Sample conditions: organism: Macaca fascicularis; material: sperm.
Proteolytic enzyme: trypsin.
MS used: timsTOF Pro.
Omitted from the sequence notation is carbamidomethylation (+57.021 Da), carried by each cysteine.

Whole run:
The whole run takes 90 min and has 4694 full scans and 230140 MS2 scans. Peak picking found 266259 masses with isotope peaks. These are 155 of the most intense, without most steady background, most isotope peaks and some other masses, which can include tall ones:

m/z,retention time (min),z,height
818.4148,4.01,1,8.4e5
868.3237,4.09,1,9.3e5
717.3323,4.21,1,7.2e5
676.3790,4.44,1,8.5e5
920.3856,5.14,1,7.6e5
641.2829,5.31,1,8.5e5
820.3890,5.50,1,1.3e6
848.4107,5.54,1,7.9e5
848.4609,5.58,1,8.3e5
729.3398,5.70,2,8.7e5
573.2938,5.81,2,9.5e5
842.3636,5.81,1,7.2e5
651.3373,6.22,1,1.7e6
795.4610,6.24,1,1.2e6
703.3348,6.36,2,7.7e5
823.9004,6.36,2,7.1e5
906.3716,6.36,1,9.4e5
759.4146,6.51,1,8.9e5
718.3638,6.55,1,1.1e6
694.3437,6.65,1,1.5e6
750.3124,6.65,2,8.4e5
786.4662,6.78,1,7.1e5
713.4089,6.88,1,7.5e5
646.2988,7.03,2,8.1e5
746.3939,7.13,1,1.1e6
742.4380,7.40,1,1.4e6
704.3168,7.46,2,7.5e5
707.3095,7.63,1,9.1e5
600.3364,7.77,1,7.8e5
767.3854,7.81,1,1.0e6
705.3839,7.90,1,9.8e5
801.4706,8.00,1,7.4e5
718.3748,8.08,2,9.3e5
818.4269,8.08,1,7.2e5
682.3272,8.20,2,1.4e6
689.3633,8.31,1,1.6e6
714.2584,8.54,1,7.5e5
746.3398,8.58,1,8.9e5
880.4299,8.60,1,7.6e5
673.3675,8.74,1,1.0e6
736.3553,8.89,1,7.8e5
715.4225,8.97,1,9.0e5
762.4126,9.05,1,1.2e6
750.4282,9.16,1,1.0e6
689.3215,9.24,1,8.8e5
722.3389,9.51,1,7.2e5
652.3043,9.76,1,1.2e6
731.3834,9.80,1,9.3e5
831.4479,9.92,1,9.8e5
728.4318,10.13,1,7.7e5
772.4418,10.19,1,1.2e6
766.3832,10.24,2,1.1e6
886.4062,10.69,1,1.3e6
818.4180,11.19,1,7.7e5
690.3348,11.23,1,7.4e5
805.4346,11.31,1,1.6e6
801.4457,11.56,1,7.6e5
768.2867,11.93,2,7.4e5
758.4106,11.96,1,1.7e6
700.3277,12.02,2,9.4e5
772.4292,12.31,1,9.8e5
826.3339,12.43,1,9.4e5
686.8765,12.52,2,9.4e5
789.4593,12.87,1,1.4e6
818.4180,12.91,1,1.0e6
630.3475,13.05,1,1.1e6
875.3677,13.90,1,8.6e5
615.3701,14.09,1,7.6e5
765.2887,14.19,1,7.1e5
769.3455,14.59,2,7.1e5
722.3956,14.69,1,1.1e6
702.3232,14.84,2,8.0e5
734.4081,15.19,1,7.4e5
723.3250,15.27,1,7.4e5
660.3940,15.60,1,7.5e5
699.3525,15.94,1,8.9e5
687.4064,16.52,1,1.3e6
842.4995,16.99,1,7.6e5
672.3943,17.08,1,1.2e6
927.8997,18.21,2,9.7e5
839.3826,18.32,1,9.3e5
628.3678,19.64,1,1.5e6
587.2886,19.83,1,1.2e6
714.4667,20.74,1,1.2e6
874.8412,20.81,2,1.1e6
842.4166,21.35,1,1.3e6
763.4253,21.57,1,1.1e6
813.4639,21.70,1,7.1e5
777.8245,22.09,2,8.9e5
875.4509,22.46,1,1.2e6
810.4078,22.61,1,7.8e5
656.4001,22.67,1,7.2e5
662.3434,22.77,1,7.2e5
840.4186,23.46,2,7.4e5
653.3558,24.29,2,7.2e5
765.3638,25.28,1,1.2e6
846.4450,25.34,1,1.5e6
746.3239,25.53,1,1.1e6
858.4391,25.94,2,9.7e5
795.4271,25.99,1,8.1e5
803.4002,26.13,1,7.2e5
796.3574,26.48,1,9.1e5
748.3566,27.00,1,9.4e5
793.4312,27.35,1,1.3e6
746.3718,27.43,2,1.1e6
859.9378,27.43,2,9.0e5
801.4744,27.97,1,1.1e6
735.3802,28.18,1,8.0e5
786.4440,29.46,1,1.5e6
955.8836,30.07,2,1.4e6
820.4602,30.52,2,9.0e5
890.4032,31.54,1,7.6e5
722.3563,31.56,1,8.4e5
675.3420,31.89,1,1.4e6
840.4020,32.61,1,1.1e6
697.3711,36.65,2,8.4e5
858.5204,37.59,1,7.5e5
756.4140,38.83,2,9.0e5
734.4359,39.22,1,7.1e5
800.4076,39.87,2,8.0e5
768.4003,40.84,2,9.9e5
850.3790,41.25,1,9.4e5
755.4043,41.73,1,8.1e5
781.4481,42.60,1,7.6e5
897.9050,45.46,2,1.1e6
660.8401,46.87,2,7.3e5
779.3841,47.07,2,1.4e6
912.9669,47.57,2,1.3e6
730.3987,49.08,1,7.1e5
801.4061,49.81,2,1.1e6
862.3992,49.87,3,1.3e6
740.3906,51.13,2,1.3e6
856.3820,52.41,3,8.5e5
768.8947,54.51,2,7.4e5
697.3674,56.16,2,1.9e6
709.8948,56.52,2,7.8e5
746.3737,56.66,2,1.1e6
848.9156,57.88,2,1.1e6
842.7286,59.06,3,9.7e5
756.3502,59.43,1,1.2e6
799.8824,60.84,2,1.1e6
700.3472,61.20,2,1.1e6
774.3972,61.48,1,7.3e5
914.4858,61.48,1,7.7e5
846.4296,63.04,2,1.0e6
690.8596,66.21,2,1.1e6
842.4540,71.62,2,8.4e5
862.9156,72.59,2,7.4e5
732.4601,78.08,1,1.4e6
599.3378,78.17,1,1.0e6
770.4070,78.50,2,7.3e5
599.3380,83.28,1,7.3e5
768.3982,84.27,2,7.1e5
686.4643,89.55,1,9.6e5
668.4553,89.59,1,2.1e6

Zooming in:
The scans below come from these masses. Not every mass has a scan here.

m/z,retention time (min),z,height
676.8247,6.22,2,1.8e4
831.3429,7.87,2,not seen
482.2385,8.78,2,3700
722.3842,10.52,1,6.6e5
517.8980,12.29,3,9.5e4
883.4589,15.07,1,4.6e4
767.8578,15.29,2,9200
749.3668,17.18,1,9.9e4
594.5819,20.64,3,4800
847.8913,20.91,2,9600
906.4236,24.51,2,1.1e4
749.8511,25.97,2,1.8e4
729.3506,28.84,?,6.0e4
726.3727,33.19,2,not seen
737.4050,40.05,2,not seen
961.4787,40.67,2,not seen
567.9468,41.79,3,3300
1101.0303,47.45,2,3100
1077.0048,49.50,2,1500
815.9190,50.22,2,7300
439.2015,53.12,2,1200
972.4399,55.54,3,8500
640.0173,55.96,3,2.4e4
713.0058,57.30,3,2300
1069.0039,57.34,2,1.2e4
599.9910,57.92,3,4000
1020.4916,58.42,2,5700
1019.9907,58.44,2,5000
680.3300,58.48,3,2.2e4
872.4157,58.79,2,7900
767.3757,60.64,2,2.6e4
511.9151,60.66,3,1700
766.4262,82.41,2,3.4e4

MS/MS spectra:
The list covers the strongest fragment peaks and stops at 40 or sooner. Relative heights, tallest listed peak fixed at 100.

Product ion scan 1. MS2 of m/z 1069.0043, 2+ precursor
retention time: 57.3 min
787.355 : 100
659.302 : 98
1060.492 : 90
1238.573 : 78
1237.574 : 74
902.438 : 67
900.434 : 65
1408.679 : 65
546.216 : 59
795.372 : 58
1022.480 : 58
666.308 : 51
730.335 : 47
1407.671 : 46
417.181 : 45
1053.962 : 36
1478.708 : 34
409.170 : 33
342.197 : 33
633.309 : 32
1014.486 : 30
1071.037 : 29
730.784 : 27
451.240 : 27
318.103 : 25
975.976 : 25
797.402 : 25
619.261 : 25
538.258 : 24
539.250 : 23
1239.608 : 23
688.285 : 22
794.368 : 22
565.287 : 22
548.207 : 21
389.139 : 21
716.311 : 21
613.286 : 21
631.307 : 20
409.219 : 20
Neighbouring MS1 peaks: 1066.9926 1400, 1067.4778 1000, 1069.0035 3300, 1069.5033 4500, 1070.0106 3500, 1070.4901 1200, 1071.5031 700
Peptide call: ADMVEIAGLNTDLQQEYAR 0.99
Interpreted peaks:
318.103 → b3
342.197 → int(VEI)
409.219 → y3
417.181 → b4
538.258 → y4
546.216 → b5
631.307 → a6
659.302 → b6
666.308 → y5
730.335 → b7
787.355 → b8
794.368 → y6
900.434 → b9
975.976 → y17++
1014.486 → b10
1022.480 → y8
1060.492 → prec-NH3++
1237.574 → y10
1238.573 → y10 isotope
1407.671 → y12
1408.679 → y12 isotope
1478.708 → y13

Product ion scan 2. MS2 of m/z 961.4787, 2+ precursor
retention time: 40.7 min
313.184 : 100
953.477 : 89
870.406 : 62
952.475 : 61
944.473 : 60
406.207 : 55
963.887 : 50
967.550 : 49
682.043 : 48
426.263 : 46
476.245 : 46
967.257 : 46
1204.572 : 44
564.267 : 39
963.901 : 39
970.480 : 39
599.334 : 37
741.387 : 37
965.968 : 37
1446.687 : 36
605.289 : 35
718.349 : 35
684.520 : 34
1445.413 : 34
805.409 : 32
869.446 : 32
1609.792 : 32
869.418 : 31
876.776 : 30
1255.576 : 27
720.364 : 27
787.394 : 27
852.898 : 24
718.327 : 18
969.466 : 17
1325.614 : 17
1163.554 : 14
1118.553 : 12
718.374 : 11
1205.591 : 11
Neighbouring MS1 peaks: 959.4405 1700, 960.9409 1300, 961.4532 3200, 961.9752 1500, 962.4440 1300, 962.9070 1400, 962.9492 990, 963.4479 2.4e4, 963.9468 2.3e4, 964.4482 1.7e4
Peptide call: LAQYIESFTQGSIEAHK 0.99
Interpreted peaks:
313.184 → b3
476.245 → b4
718.374 → b6
741.387 → y7
787.394 → b7-H2O
805.409 → b7
869.418 → y15++
869.446 → y8
952.475 → b8
953.477 → y9-NH3
970.480 → y9
1163.554 → b10-H2O
1204.572 → y11
1325.614 → b12
1446.687 → y13
1609.792 → y14

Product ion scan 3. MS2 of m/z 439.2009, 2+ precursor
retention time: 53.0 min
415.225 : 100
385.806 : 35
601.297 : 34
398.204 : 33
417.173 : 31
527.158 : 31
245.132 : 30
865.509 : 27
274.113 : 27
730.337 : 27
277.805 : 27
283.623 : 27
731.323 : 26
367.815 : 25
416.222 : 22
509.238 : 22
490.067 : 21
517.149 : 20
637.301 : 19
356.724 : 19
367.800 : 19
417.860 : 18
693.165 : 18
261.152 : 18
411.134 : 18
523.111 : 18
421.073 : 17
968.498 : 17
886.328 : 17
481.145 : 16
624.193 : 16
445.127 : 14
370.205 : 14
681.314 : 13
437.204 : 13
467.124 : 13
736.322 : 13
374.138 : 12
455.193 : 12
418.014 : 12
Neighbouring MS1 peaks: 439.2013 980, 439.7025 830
Peptide call: FEGEPGNK 0.98
Interpreted peaks:
261.152 → y2
398.204 → y4-NH3
415.225 → y4
601.297 → y6
730.337 → y7

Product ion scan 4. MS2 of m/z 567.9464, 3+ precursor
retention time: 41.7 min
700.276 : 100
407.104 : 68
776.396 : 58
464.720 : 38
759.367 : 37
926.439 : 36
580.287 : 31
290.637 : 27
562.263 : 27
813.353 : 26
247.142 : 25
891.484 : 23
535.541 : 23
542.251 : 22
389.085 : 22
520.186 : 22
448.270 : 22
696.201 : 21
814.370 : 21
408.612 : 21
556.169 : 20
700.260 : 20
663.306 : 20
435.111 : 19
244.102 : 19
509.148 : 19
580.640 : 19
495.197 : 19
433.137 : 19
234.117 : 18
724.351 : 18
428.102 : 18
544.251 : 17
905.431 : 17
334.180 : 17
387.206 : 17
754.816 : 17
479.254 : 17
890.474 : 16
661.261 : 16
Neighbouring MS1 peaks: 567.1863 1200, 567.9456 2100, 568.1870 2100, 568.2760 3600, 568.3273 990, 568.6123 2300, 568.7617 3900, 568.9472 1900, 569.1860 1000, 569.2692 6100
Peptide call: LHQNSPVLICMDFK 0.90
Interpreted peaks:
290.637 → b5++
407.104 → int(CMD)
520.186 → int(ICMD)
562.263 → b5-H2O
580.287 → b5
700.276 → y5
759.367 → b7-NH3
776.396 → b7
813.353 → y6
926.439 → y7

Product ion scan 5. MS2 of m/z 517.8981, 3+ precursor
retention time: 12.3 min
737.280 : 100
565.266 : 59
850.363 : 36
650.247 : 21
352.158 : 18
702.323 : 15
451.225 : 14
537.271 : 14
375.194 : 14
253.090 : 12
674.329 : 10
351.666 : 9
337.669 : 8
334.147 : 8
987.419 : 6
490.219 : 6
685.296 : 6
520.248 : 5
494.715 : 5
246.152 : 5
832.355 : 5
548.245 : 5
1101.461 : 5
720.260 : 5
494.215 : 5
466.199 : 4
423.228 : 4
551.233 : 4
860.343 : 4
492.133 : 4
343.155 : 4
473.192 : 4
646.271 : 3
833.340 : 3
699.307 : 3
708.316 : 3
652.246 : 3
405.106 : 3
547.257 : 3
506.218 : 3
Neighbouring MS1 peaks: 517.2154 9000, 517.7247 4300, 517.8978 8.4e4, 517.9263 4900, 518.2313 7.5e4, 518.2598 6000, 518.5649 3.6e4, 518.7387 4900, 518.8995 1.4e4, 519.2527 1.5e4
Peptide call: HDVVNHLSCDEAR 0.99
Interpreted peaks:
246.152 → y2
253.090 → b2
334.147 → b3-H2O
343.155 → b6-NH3++
351.666 → b6++
352.158 → b3
375.194 → y3
405.106 → int(CDE)
423.228 → a4
451.225 → b4
473.192 → y4-NH3
490.219 → y4
492.133 → int(SCDE)
494.215 → y8++
494.715 → y8++ isotope
537.271 → a5
547.257 → b5-H2O
548.245 → b5-NH3
551.233 → y9++
565.266 → b5
650.247 → y5
674.329 → a6
685.296 → b6-NH3
699.307 → y12-NH3++
702.323 → b6
720.260 → y6-NH3
737.280 → y6
832.355 → y7-H2O
833.340 → y7-NH3
850.363 → y7
987.419 → y8
1101.461 → y9

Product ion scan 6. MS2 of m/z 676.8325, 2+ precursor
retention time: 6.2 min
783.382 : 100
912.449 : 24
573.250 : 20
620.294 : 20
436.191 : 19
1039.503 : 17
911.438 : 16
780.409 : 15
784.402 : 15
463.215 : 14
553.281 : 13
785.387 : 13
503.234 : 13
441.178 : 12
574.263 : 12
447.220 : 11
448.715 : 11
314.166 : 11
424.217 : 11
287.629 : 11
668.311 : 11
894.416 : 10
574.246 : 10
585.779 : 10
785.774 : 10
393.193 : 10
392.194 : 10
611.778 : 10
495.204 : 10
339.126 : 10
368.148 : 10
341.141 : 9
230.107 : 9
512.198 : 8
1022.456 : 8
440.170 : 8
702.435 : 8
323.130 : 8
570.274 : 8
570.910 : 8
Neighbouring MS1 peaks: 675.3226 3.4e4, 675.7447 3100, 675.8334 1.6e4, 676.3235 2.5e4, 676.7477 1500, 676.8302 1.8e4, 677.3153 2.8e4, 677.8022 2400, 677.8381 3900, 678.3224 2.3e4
Peptide call: LAEQQPIHTCR 0.99
Interpreted peaks:
314.166 → b3
392.194 → y6++
424.217 → b4-H2O
436.191 → y3
447.220 → y7-H2O++
570.274 → b5
573.250 → y4
611.778 → y10-NH3++
620.294 → y10++
668.311 → prec-NH3++
780.409 → b7
783.382 → y6
894.416 → y7-NH3
911.438 → y7
1022.456 → y8-NH3
1039.503 → y8

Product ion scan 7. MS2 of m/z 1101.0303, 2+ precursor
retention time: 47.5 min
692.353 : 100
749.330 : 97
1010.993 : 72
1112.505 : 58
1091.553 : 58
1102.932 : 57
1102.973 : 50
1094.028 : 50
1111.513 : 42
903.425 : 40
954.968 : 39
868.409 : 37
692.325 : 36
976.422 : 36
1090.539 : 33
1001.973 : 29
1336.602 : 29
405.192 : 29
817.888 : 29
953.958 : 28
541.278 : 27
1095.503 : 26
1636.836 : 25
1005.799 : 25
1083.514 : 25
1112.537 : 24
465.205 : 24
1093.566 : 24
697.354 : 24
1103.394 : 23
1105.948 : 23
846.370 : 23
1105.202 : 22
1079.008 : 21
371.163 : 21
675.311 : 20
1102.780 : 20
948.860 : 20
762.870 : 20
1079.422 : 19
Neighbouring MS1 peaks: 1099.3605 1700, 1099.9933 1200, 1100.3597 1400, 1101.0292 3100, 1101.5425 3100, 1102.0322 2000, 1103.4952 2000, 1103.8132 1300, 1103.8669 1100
Peptide call: NQQGHPSPPPAPGPFPQATLY 0.90
Interpreted peaks:
371.163 → b3
692.353 → y6
749.330 → b7
846.370 → b8
903.425 → b18++
953.958 → b19++
1001.973 → b20-NH3++
1083.514 → a11
1090.539 → y10
1111.513 → b11
1636.836 → y16

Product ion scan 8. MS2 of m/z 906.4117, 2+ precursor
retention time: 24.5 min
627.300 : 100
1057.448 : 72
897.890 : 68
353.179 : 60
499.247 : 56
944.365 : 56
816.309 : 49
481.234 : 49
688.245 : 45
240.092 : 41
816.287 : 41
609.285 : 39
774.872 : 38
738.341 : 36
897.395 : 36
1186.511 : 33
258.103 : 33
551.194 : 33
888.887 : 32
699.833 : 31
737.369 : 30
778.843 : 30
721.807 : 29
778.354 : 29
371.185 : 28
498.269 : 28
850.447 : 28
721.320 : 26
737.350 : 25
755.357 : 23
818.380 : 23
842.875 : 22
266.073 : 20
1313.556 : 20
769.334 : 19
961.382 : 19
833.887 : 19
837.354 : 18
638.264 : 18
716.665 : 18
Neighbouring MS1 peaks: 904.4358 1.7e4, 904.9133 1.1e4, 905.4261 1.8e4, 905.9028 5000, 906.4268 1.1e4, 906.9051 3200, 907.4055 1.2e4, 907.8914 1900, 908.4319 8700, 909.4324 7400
Peptide call: EQLQQQLQQHGPMSC 0.90
Interpreted peaks:
240.092 → b2-H2O
258.103 → b2
353.179 → b3-H2O
371.185 → b3
481.234 → b4-H2O
499.247 → b4
551.194 → y5
609.285 → b5-H2O
627.300 → b5
688.245 → y6
699.833 → b12-NH3++
721.320 → y12++
737.350 → b6-H2O
738.341 → b6-NH3
755.357 → b6
769.334 → y13-NH3++
816.309 → y7
850.447 → b7-H2O
897.395 → prec-H2O++
897.890 → prec-NH3++
944.365 → y8
1057.448 → y9
1313.556 → y11

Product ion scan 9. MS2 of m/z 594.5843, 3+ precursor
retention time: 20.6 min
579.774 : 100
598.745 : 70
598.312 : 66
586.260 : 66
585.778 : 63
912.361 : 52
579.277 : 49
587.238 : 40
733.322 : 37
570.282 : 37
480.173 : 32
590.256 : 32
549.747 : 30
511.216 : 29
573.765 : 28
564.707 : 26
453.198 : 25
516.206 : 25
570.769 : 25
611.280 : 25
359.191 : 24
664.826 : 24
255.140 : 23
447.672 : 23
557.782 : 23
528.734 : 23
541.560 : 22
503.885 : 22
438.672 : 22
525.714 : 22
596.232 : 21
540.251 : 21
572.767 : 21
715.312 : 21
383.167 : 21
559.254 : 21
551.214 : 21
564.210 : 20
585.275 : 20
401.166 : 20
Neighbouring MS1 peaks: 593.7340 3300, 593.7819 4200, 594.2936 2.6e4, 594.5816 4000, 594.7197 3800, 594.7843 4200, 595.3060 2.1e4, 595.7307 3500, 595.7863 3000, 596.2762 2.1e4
Peptide call: GSEHSLDGEHFAMEVH 0.85
Interpreted peaks:
255.140 → y2
383.167 → b8-H2O++
447.672 → b9-H2O++
480.173 → b5-H2O
516.206 → b10-H2O++
528.734 → y9++
586.260 → y5
598.745 → b11++
611.280 → b6
715.312 → y6-H2O
733.322 → y6
912.361 → b9

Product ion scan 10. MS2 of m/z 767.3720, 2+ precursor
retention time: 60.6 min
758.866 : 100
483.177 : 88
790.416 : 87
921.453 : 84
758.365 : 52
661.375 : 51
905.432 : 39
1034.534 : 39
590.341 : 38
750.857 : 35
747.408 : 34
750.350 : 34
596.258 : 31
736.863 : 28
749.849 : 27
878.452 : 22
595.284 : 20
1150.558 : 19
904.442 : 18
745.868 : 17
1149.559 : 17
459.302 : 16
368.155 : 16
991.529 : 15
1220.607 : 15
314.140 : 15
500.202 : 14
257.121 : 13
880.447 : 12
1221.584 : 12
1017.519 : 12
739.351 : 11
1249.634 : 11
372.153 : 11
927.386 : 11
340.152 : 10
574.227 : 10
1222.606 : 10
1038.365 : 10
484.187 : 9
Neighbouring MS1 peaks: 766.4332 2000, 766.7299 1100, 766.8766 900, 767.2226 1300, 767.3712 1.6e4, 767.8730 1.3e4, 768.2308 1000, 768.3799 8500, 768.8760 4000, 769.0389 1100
Peptide call: QNAADIMEAMLK(carb)R 0.90
Interpreted peaks:
257.121 → int(NAA)
314.140 → b3
368.155 → b4-NH3
459.302 → y3
483.177 → b5-NH3
500.202 → b5
590.341 → y4
595.284 → b6-H2O
596.258 → b6-NH3
661.375 → y5
758.365 → prec-H2O++
758.866 → prec-NH3++
790.416 → y6
904.442 → y7-NH3
921.453 → y7
927.386 → b9-NH3
1017.519 → y8-NH3
1034.534 → y8
1149.559 → y9
1150.558 → y9 isotope
1220.607 → y10

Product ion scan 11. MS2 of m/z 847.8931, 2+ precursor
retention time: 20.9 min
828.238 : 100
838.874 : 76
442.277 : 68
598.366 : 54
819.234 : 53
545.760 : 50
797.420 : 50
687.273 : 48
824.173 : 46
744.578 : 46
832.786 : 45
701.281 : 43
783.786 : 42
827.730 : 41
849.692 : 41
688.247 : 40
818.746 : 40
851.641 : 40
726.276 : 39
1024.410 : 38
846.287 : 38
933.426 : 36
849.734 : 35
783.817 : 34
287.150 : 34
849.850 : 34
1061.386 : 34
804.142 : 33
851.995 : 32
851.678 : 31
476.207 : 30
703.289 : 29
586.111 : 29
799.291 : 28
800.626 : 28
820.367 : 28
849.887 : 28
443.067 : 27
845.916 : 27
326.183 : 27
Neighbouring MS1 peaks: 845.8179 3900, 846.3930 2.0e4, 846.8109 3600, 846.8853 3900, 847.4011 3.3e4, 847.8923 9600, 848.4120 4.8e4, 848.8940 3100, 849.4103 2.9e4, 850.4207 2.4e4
Peptide call: none found

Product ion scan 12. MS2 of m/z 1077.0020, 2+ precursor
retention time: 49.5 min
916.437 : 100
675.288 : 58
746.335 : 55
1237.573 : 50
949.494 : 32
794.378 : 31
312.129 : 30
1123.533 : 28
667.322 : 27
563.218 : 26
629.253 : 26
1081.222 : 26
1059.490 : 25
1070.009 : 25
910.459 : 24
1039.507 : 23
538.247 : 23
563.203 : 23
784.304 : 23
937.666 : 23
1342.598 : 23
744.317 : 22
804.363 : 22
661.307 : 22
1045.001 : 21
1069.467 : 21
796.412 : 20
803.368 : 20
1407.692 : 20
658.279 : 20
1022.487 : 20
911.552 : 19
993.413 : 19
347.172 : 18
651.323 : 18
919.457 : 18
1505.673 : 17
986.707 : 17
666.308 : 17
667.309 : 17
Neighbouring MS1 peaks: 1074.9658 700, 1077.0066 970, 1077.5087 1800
Compared with scan 1, this peptide measures about 16.00 Da heavier. Recurring here: that scan's y5, y6, y8, y10 and y12. Shifted by that mass: scan 1's b7 to 746.335, b8 to 803.368, b9 to 916.437.
Peptide call: ADM(ox)VEIAGLNTDLQQEYAR 0.99
Interpreted peaks:
666.308 → y5
667.322 → y11-NH3++
746.335 → b7
794.378 → y6
796.412 → y14++
803.368 → b8
910.459 → y16++
916.437 → b9
1022.487 → y8
1123.533 → y9
1237.573 → y10
1342.598 → b13-NH3
1407.692 → y12

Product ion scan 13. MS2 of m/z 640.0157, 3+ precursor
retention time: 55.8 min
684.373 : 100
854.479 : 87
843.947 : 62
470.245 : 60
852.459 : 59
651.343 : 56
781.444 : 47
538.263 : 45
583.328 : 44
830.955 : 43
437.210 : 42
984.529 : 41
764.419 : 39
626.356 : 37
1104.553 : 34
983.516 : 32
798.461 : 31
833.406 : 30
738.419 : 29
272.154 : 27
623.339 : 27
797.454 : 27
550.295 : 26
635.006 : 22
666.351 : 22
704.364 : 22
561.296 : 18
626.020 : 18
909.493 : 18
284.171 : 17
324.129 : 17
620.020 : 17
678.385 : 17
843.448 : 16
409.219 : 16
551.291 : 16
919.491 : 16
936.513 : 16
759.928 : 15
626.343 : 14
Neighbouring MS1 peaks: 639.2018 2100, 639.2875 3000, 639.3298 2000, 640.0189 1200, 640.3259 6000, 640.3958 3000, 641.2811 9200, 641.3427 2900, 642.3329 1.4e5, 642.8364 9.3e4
Peptide call: TLGEHIIK(carb)EGLTLWHK 0.90
Interpreted peaks:
272.154 → b3
284.171 → y2
324.129 → int(GEH)
437.210 → int(LGEH)
470.245 → y3
538.263 → b5
561.296 → b10++
583.328 → y4
651.343 → b6
684.373 → y5
764.419 → b7
797.454 → y6
843.448 → y14-H2O++
843.947 → y14-NH3++
852.459 → y14++
854.479 → y7
983.516 → y8
1104.553 → b10-NH3

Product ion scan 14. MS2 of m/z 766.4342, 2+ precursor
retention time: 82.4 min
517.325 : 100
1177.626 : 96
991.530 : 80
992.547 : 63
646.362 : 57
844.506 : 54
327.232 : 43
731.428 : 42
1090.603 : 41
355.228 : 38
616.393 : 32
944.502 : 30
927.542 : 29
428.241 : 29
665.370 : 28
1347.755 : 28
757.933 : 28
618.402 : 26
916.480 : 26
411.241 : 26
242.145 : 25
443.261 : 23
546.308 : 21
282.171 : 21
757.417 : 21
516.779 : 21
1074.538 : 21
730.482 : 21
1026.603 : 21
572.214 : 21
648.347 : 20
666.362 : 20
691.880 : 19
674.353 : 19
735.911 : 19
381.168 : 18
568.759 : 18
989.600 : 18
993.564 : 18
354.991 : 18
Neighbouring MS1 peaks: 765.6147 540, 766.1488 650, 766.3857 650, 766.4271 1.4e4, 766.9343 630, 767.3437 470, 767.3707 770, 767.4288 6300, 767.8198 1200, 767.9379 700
Peptide call: AIGLSVM(ox)DLVGSILK 0.99
Interpreted peaks:
242.145 → b3
327.232 → a4
355.228 → b4
517.325 → y5
616.393 → y6
665.370 → y13-H2O++
757.417 → prec-H2O++
844.506 → y8
916.480 → b9
927.542 → y9-CH4SO
991.530 → y9
1026.603 → y10-CH4SO
1090.603 → y10
1177.626 → y11
1347.755 → y13

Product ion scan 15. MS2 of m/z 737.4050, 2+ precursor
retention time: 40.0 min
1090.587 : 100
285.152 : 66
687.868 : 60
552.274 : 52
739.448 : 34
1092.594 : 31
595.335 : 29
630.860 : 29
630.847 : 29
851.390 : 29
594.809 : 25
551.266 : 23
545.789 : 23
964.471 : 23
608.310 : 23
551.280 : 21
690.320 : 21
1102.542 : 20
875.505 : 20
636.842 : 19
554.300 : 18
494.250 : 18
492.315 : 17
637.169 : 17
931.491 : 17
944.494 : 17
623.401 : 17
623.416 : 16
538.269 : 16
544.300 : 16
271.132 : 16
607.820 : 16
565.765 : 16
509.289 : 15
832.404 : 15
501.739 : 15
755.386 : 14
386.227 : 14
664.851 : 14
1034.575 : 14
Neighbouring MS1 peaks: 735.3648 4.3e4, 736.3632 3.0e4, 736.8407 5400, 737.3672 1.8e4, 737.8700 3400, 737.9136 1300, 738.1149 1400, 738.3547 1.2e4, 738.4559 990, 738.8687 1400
Peptide call: VNAVGASHDIHLLK 0.99
Interpreted peaks:
285.152 → b3
545.789 → y10++
551.266 → b11++
595.335 → y11++
607.820 → b12++
623.416 → y5
630.860 → y12++
687.868 → y13++
851.390 → b9
875.505 → y7
964.471 → b10
1090.587 → y10

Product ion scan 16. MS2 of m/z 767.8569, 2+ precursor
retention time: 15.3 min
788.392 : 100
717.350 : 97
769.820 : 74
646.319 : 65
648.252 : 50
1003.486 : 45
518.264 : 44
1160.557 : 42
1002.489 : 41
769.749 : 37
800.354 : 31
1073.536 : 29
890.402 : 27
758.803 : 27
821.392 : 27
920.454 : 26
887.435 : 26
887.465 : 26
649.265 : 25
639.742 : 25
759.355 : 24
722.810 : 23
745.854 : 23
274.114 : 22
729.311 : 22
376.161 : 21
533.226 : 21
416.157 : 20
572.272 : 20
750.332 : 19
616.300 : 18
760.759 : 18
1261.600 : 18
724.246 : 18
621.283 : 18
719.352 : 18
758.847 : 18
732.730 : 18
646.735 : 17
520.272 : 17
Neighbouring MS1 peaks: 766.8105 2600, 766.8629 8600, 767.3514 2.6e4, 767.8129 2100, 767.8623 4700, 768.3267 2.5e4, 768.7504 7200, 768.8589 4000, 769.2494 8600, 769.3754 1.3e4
Peptide call: SWTSADVAAQNTQR 0.99
Interpreted peaks:
274.114 → b2
518.264 → y4
533.226 → b5
572.272 → y11-NH3++
646.319 → y5
648.252 → b6
717.350 → y6
729.311 → b7-H2O
758.847 → prec-H2O++
759.355 → prec-NH3++
788.392 → y7
800.354 → b8-H2O
887.465 → y8
1002.489 → y9
1003.486 → y9 isotope
1073.536 → y10
1160.557 → y11
1261.600 → y12

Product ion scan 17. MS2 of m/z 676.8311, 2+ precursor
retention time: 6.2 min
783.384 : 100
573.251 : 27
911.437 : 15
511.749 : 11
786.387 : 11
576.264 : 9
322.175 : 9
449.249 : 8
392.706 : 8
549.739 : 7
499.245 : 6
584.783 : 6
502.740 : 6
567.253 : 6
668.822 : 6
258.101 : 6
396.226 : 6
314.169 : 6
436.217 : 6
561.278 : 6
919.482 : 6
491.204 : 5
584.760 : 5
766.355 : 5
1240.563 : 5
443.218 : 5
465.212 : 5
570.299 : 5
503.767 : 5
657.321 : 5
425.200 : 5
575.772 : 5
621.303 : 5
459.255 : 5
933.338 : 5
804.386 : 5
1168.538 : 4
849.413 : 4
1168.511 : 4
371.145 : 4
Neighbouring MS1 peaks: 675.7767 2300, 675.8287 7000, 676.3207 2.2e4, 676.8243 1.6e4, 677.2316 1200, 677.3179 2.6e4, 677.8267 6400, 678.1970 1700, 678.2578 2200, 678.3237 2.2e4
Same precursor as scan 6 and at about the same time. Recurring here: scan 6's b3, y4, y6 and y7.
Peptide call: LAEQQPIHTCR 0.99
Interpreted peaks:
314.169 → b3
425.200 → b4-NH3
449.249 → int(PIHT)
511.749 → y8-NH3++
570.299 → b5
573.251 → y4
575.772 → y9-H2O++
576.264 → y9-NH3++
584.783 → y9++
766.355 → y6-NH3
783.384 → y6
911.437 → y7
1168.538 → y9

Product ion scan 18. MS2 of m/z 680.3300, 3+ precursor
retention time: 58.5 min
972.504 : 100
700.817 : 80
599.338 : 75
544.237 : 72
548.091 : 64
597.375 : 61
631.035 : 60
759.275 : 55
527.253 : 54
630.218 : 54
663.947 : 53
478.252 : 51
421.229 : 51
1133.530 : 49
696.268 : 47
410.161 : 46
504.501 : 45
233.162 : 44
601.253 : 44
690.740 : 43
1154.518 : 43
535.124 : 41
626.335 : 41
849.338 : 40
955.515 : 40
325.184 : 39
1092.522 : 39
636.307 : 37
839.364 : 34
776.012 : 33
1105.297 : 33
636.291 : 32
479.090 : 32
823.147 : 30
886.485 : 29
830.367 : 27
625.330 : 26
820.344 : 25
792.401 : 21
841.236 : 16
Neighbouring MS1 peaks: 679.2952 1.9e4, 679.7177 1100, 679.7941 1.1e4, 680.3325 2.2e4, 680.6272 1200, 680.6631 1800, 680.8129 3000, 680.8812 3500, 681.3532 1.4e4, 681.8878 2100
Peptide call: TAQQPVLFSVMNSSEAAMK 0.60
Interpreted peaks:
625.330 → b6
636.307 → y6
820.344 → y8-NH3
972.504 → b9
1154.518 → y11

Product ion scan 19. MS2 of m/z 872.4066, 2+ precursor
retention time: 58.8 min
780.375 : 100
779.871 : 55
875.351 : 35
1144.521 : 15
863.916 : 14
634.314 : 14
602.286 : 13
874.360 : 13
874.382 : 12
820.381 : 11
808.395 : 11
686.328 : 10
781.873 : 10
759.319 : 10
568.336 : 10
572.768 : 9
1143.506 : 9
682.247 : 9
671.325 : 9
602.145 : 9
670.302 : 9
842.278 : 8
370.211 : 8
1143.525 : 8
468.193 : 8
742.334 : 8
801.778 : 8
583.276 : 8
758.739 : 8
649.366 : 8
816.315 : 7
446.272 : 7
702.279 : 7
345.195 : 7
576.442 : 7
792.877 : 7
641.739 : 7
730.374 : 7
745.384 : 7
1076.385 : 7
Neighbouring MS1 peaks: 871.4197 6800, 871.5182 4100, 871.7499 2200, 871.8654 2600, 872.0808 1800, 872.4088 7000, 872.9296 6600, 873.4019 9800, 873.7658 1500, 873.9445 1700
Peptide call: EPGLGFSFEFTEQQK 0.60
Interpreted peaks:
583.276 → b6-H2O
780.375 → y6
863.916 → prec-NH3++
1143.525 → y9

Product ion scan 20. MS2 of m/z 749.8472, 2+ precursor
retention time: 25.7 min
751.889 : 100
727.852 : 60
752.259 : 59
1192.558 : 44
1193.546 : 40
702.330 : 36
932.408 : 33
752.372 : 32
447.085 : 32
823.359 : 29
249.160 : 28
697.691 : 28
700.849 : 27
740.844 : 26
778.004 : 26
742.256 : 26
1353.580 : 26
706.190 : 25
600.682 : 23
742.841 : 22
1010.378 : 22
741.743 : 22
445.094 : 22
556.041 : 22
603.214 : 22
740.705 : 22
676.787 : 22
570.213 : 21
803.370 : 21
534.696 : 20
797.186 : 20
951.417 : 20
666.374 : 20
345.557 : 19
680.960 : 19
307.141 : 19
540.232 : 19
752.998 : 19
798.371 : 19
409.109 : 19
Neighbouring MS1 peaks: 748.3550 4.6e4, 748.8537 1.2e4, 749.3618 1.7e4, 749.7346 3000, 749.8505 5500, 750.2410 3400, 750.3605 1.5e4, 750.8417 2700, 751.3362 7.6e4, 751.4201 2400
Peptide call: RESPTMTEFLCK 0.90
Interpreted peaks:
307.141 → y2
702.330 → b6
740.844 → prec-H2O++
803.370 → b7
932.408 → b8
1192.558 → b10

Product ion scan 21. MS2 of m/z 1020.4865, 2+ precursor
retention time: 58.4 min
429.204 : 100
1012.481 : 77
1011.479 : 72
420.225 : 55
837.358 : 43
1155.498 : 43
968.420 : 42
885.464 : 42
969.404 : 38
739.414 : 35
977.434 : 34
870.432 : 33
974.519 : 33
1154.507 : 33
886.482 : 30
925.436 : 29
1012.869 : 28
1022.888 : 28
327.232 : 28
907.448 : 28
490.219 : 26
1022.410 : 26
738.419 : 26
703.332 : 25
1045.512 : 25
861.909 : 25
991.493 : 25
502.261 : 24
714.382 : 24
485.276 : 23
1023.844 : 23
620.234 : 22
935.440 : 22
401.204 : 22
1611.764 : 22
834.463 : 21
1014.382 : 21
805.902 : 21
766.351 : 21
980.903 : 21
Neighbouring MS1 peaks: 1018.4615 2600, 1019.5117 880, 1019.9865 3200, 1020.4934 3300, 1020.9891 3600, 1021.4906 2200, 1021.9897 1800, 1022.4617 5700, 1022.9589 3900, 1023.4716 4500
Peptide call: TAQQPVLFSVMN(deam)SSEAAMK 0.35
Interpreted peaks:
420.225 → y4
429.204 → b4
738.419 → b7
861.909 → y16-NH3++
870.432 → y16++
925.436 → y17-H2O++
969.404 → y9
1011.479 → prec-H2O++
1155.498 → y11
1611.764 → y15

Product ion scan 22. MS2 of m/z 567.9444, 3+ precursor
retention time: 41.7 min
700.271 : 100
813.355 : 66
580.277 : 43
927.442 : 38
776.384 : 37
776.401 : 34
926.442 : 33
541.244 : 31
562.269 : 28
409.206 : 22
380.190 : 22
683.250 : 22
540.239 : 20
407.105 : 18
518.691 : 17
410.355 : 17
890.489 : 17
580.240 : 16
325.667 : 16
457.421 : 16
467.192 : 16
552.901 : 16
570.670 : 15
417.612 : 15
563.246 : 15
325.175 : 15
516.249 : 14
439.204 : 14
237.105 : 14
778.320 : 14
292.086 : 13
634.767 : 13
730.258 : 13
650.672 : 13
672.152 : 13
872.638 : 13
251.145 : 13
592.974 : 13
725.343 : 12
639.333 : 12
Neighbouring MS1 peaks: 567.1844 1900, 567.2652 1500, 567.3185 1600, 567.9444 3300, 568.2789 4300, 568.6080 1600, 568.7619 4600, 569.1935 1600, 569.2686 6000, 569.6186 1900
The same precursor as scan 4 and at about the same time. The peaks in common include that scan's b5, b7, y5, y6 and y7.
Peptide call: LHQNSPVLICMDFK 0.90
Interpreted peaks:
251.145 → b2
380.190 → b7-NH3++
409.206 → y3
467.192 → int(HQNS)
540.239 → y4
562.269 → prec-NH3+++
563.246 → b5-NH3
580.277 → b5
683.250 → y5-NH3
700.271 → y5
776.401 → b7
813.355 → y6
926.442 → y7
927.442 → y7 isotope

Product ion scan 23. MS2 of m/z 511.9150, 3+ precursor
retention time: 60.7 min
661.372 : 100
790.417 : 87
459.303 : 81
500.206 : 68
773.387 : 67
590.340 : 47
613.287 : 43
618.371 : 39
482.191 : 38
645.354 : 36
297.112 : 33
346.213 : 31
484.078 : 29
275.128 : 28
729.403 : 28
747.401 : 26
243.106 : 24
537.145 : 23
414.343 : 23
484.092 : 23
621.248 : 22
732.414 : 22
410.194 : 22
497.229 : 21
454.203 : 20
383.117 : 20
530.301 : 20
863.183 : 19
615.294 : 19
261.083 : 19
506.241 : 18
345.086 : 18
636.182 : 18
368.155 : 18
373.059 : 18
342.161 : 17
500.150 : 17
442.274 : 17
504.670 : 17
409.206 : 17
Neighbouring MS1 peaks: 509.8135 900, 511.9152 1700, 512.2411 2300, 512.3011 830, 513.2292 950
The same neutral mass as scan 10, at another charge and at about the same time. Recurring here: scan 10's b5, y3, y4, y5 and y6.
Peptide call: QNAADIMEAMLK(carb)R 0.90
Interpreted peaks:
243.106 → b2
297.112 → b3-NH3
346.213 → y2
368.155 → b4-NH3
442.274 → y3-NH3
459.303 → y3
482.191 → b5-H2O
500.206 → b5
506.241 → prec-NH3+++
590.340 → y4
613.287 → b6
661.372 → y5
773.387 → y6-NH3
790.417 → y6

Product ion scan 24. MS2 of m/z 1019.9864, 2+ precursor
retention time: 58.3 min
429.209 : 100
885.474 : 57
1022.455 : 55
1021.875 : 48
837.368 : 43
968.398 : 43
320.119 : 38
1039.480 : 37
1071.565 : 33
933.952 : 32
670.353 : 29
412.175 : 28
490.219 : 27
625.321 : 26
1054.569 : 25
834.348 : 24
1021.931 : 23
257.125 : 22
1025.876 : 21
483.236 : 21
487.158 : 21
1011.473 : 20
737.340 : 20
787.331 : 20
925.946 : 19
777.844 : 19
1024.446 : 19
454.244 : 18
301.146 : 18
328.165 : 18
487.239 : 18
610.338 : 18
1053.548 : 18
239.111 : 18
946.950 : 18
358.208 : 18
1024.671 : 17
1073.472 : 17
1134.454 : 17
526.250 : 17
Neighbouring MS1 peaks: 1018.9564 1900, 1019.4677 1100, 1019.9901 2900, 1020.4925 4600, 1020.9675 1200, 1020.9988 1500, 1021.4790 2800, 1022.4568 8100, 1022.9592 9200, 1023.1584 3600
Peptide call: TAQQPVLFSVMNSSEAAMK 0.90
Interpreted peaks:
301.146 → b3
412.175 → b4-NH3
429.209 → b4
526.250 → b5
625.321 → b6
837.368 → y8
885.474 → b8
933.952 → y17++
968.398 → y9
1011.473 → prec-NH3++
1053.548 → b10-H2O
1054.569 → b10-NH3
1071.565 → b10

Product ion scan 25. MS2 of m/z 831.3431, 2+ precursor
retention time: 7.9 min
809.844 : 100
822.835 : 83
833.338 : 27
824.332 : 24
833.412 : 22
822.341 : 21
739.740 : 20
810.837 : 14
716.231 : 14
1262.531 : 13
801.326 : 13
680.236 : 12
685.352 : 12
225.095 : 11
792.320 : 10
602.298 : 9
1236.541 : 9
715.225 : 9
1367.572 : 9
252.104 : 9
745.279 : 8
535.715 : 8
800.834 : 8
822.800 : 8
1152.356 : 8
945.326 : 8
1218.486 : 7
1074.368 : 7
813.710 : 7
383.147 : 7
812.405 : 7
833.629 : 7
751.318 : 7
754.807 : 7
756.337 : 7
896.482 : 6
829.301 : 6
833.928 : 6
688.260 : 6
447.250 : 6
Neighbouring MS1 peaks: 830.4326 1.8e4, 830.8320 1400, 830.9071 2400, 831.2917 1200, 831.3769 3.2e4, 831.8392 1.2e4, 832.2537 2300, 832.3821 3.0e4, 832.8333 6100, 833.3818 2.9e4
Peptide call: HNMCGDTEEEK(carb)IR 0.40
Interpreted peaks:
252.104 → b2
383.147 → b3
715.225 → b6
822.341 → prec-H2O++
822.835 → prec-NH3++
945.326 → b8
1074.368 → b9
1262.531 → y10-NH3

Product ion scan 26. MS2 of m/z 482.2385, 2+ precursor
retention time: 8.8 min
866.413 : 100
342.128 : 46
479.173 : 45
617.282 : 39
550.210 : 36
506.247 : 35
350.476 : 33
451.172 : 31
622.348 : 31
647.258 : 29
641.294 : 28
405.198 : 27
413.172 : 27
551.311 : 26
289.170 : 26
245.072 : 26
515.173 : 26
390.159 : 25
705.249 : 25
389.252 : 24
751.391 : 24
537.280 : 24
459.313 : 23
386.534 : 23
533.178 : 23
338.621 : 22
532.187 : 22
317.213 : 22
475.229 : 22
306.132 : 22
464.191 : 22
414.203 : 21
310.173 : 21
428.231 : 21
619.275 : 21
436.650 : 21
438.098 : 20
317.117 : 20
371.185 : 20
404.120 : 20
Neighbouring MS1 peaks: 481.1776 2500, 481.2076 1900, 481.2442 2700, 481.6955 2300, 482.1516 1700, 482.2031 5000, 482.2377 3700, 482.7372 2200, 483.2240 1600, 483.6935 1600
Peptide call: PDEAYAVAK 0.99
Interpreted peaks:
317.213 → y3
342.128 → b3
479.173 → int(DEAY)
551.311 → y5
622.348 → y6
647.258 → b6
751.391 → y7
866.413 → y8

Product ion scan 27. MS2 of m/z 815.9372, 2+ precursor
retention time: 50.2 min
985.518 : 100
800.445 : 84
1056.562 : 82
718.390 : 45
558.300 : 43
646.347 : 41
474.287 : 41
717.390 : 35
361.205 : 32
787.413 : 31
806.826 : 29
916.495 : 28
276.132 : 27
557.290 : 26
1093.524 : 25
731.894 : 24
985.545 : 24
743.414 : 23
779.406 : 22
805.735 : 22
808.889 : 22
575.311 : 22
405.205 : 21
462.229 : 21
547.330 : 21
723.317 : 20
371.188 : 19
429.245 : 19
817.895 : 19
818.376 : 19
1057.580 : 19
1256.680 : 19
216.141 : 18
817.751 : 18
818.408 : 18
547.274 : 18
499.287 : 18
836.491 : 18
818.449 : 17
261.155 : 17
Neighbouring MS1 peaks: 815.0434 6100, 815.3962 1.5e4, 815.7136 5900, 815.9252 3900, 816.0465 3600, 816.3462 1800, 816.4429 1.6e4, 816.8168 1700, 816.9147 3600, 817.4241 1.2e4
Peptide call: VAFGSLAANGPTALVDK 0.99
Interpreted peaks:
276.132 → int(AFG)
361.205 → y3
462.229 → b5
474.287 → y4
575.311 → b6
646.347 → b7
717.390 → b8
743.414 → y7
800.445 → y8
985.518 → b11
1056.562 → y11
1256.680 → y13

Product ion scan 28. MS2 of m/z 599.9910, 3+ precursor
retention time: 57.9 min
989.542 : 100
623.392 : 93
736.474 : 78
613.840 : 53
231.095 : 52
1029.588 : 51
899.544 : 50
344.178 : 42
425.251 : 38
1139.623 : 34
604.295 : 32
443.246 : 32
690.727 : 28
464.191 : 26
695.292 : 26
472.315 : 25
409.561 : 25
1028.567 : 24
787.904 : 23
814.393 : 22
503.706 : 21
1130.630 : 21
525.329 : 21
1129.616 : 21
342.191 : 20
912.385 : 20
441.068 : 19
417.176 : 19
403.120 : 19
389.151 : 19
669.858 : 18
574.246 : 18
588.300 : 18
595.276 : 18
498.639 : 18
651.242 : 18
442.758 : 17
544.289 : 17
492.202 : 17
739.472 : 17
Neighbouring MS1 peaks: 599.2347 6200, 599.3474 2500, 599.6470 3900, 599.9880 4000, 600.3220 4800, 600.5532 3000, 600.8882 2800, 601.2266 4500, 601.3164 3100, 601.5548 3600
Peptide call: TELVEPTEYLVVHLR 0.99
Interpreted peaks:
231.095 → b2
344.178 → b3
443.246 → b4
604.295 → int(PTEYL)
613.840 → y10++
623.392 → y5
736.474 → y6
899.544 → y7
1129.616 → y9

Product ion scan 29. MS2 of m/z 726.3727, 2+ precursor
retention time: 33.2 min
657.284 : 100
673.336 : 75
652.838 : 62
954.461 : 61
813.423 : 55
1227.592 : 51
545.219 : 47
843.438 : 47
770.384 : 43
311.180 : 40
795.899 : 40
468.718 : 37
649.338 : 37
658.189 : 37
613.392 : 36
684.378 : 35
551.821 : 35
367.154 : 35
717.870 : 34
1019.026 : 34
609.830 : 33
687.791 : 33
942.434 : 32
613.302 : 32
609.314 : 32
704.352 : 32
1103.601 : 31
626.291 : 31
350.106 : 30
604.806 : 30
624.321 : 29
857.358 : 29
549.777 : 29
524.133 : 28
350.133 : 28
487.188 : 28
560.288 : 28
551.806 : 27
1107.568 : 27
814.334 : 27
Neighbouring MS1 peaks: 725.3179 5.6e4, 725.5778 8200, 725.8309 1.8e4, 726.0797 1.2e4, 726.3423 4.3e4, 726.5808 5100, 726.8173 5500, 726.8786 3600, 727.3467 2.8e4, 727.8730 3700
Peptide call: FSDHGLLTTVAYK 0.65
Interpreted peaks:
350.133 → b3
487.188 → b4
551.821 → y10++
652.838 → y12++
657.284 → b6
717.870 → prec-NH3++
770.384 → b7
954.461 → b9-H2O

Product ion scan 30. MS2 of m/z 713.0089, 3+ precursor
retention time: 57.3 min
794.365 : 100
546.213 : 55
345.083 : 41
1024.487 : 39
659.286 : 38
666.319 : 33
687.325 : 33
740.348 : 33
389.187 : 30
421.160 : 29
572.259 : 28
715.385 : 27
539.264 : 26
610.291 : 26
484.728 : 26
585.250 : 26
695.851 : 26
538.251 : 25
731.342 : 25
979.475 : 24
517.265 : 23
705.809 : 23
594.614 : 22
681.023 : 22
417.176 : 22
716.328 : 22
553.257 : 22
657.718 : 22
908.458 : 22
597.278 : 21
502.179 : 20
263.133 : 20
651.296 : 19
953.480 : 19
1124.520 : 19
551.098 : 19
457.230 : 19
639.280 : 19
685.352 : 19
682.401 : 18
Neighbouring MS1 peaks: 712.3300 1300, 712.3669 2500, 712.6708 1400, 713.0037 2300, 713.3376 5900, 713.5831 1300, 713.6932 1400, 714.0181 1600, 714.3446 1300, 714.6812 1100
Same neutral mass as scan 1, at another charge and at about the same time. Recurring here: scan 1's b4, b5, y5 and y6.
Peptide call: ADMVEIAGLNTDLQQEYAR 0.60
Interpreted peaks:
389.187 → y6-NH3++
417.176 → b4
546.213 → b5
553.257 → y9-H2O++
610.291 → y10-H2O++
666.319 → y5
731.342 → y13-NH3++
794.365 → y6
1024.487 → y18-H2O++

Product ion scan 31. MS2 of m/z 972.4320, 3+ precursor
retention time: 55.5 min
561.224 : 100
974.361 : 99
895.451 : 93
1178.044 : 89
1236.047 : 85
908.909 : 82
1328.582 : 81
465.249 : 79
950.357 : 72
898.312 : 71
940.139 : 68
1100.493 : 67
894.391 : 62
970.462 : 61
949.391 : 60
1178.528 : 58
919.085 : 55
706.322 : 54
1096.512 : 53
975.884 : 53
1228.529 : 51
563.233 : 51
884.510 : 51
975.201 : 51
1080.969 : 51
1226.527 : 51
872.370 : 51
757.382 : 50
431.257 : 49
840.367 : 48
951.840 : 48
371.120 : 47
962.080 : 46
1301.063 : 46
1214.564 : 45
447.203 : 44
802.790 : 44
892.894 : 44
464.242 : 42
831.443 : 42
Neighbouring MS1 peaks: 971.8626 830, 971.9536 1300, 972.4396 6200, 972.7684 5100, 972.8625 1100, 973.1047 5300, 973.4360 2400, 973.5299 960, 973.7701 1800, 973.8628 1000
Peptide call: YPGQDPVDLDIYQSSHMVDYQPYGK 0.90
Interpreted peaks:
464.242 → y4
561.224 → b5
706.322 → y12++
872.370 → b8
1080.969 → b19++
1100.493 → b10
1178.044 → y20++
1226.527 → b21++

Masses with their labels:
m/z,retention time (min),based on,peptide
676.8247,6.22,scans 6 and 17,LAEQQPIHTCR
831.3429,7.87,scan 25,HNMCGDTEEEK(carb)IR (only a guess)
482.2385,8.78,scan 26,PDEAYAVAK
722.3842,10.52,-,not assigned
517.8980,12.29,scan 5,HDVVNHLSCDEAR
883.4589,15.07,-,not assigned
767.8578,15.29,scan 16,SWTSADVAAQNTQR
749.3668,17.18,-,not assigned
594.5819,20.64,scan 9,GSEHSLDGEHFAMEVH
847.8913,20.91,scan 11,not assigned
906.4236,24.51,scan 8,EQLQQQLQQHGPMSC
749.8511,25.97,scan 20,RESPTMTEFLCK
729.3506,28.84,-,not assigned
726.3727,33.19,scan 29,FSDHGLLTTVAYK (uncertain)
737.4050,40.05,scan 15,VNAVGASHDIHLLK
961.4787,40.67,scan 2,LAQYIESFTQGSIEAHK
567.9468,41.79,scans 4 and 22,LHQNSPVLICMDFK
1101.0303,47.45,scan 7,NQQGHPSPPPAPGPFPQATLY
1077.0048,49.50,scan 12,ADM(ox)VEIAGLNTDLQQEYAR
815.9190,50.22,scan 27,VAFGSLAANGPTALVDK
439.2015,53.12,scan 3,FEGEPGNK
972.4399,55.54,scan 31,YPGQDPVDLDIYQSSHMVDYQPYGK
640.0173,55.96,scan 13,TLGEHIIK(carb)EGLTLWHK
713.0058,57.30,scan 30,ADMVEIAGLNTDLQQEYAR (uncertain)
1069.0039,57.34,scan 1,ADMVEIAGLNTDLQQEYAR
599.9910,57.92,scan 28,TELVEPTEYLVVHLR
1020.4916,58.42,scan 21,TAQQPVLFSVMN(deam)SSEAAMK (only a guess)
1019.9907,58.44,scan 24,TAQQPVLFSVMNSSEAAMK
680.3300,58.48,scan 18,TAQQPVLFSVMNSSEAAMK (uncertain)
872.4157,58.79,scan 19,EPGLGFSFEFTEQQK (uncertain)
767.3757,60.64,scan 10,QNAADIMEAMLK(carb)R
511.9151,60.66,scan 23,QNAADIMEAMLK(carb)R
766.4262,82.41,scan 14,AIGLSVM(ox)DLVGSILK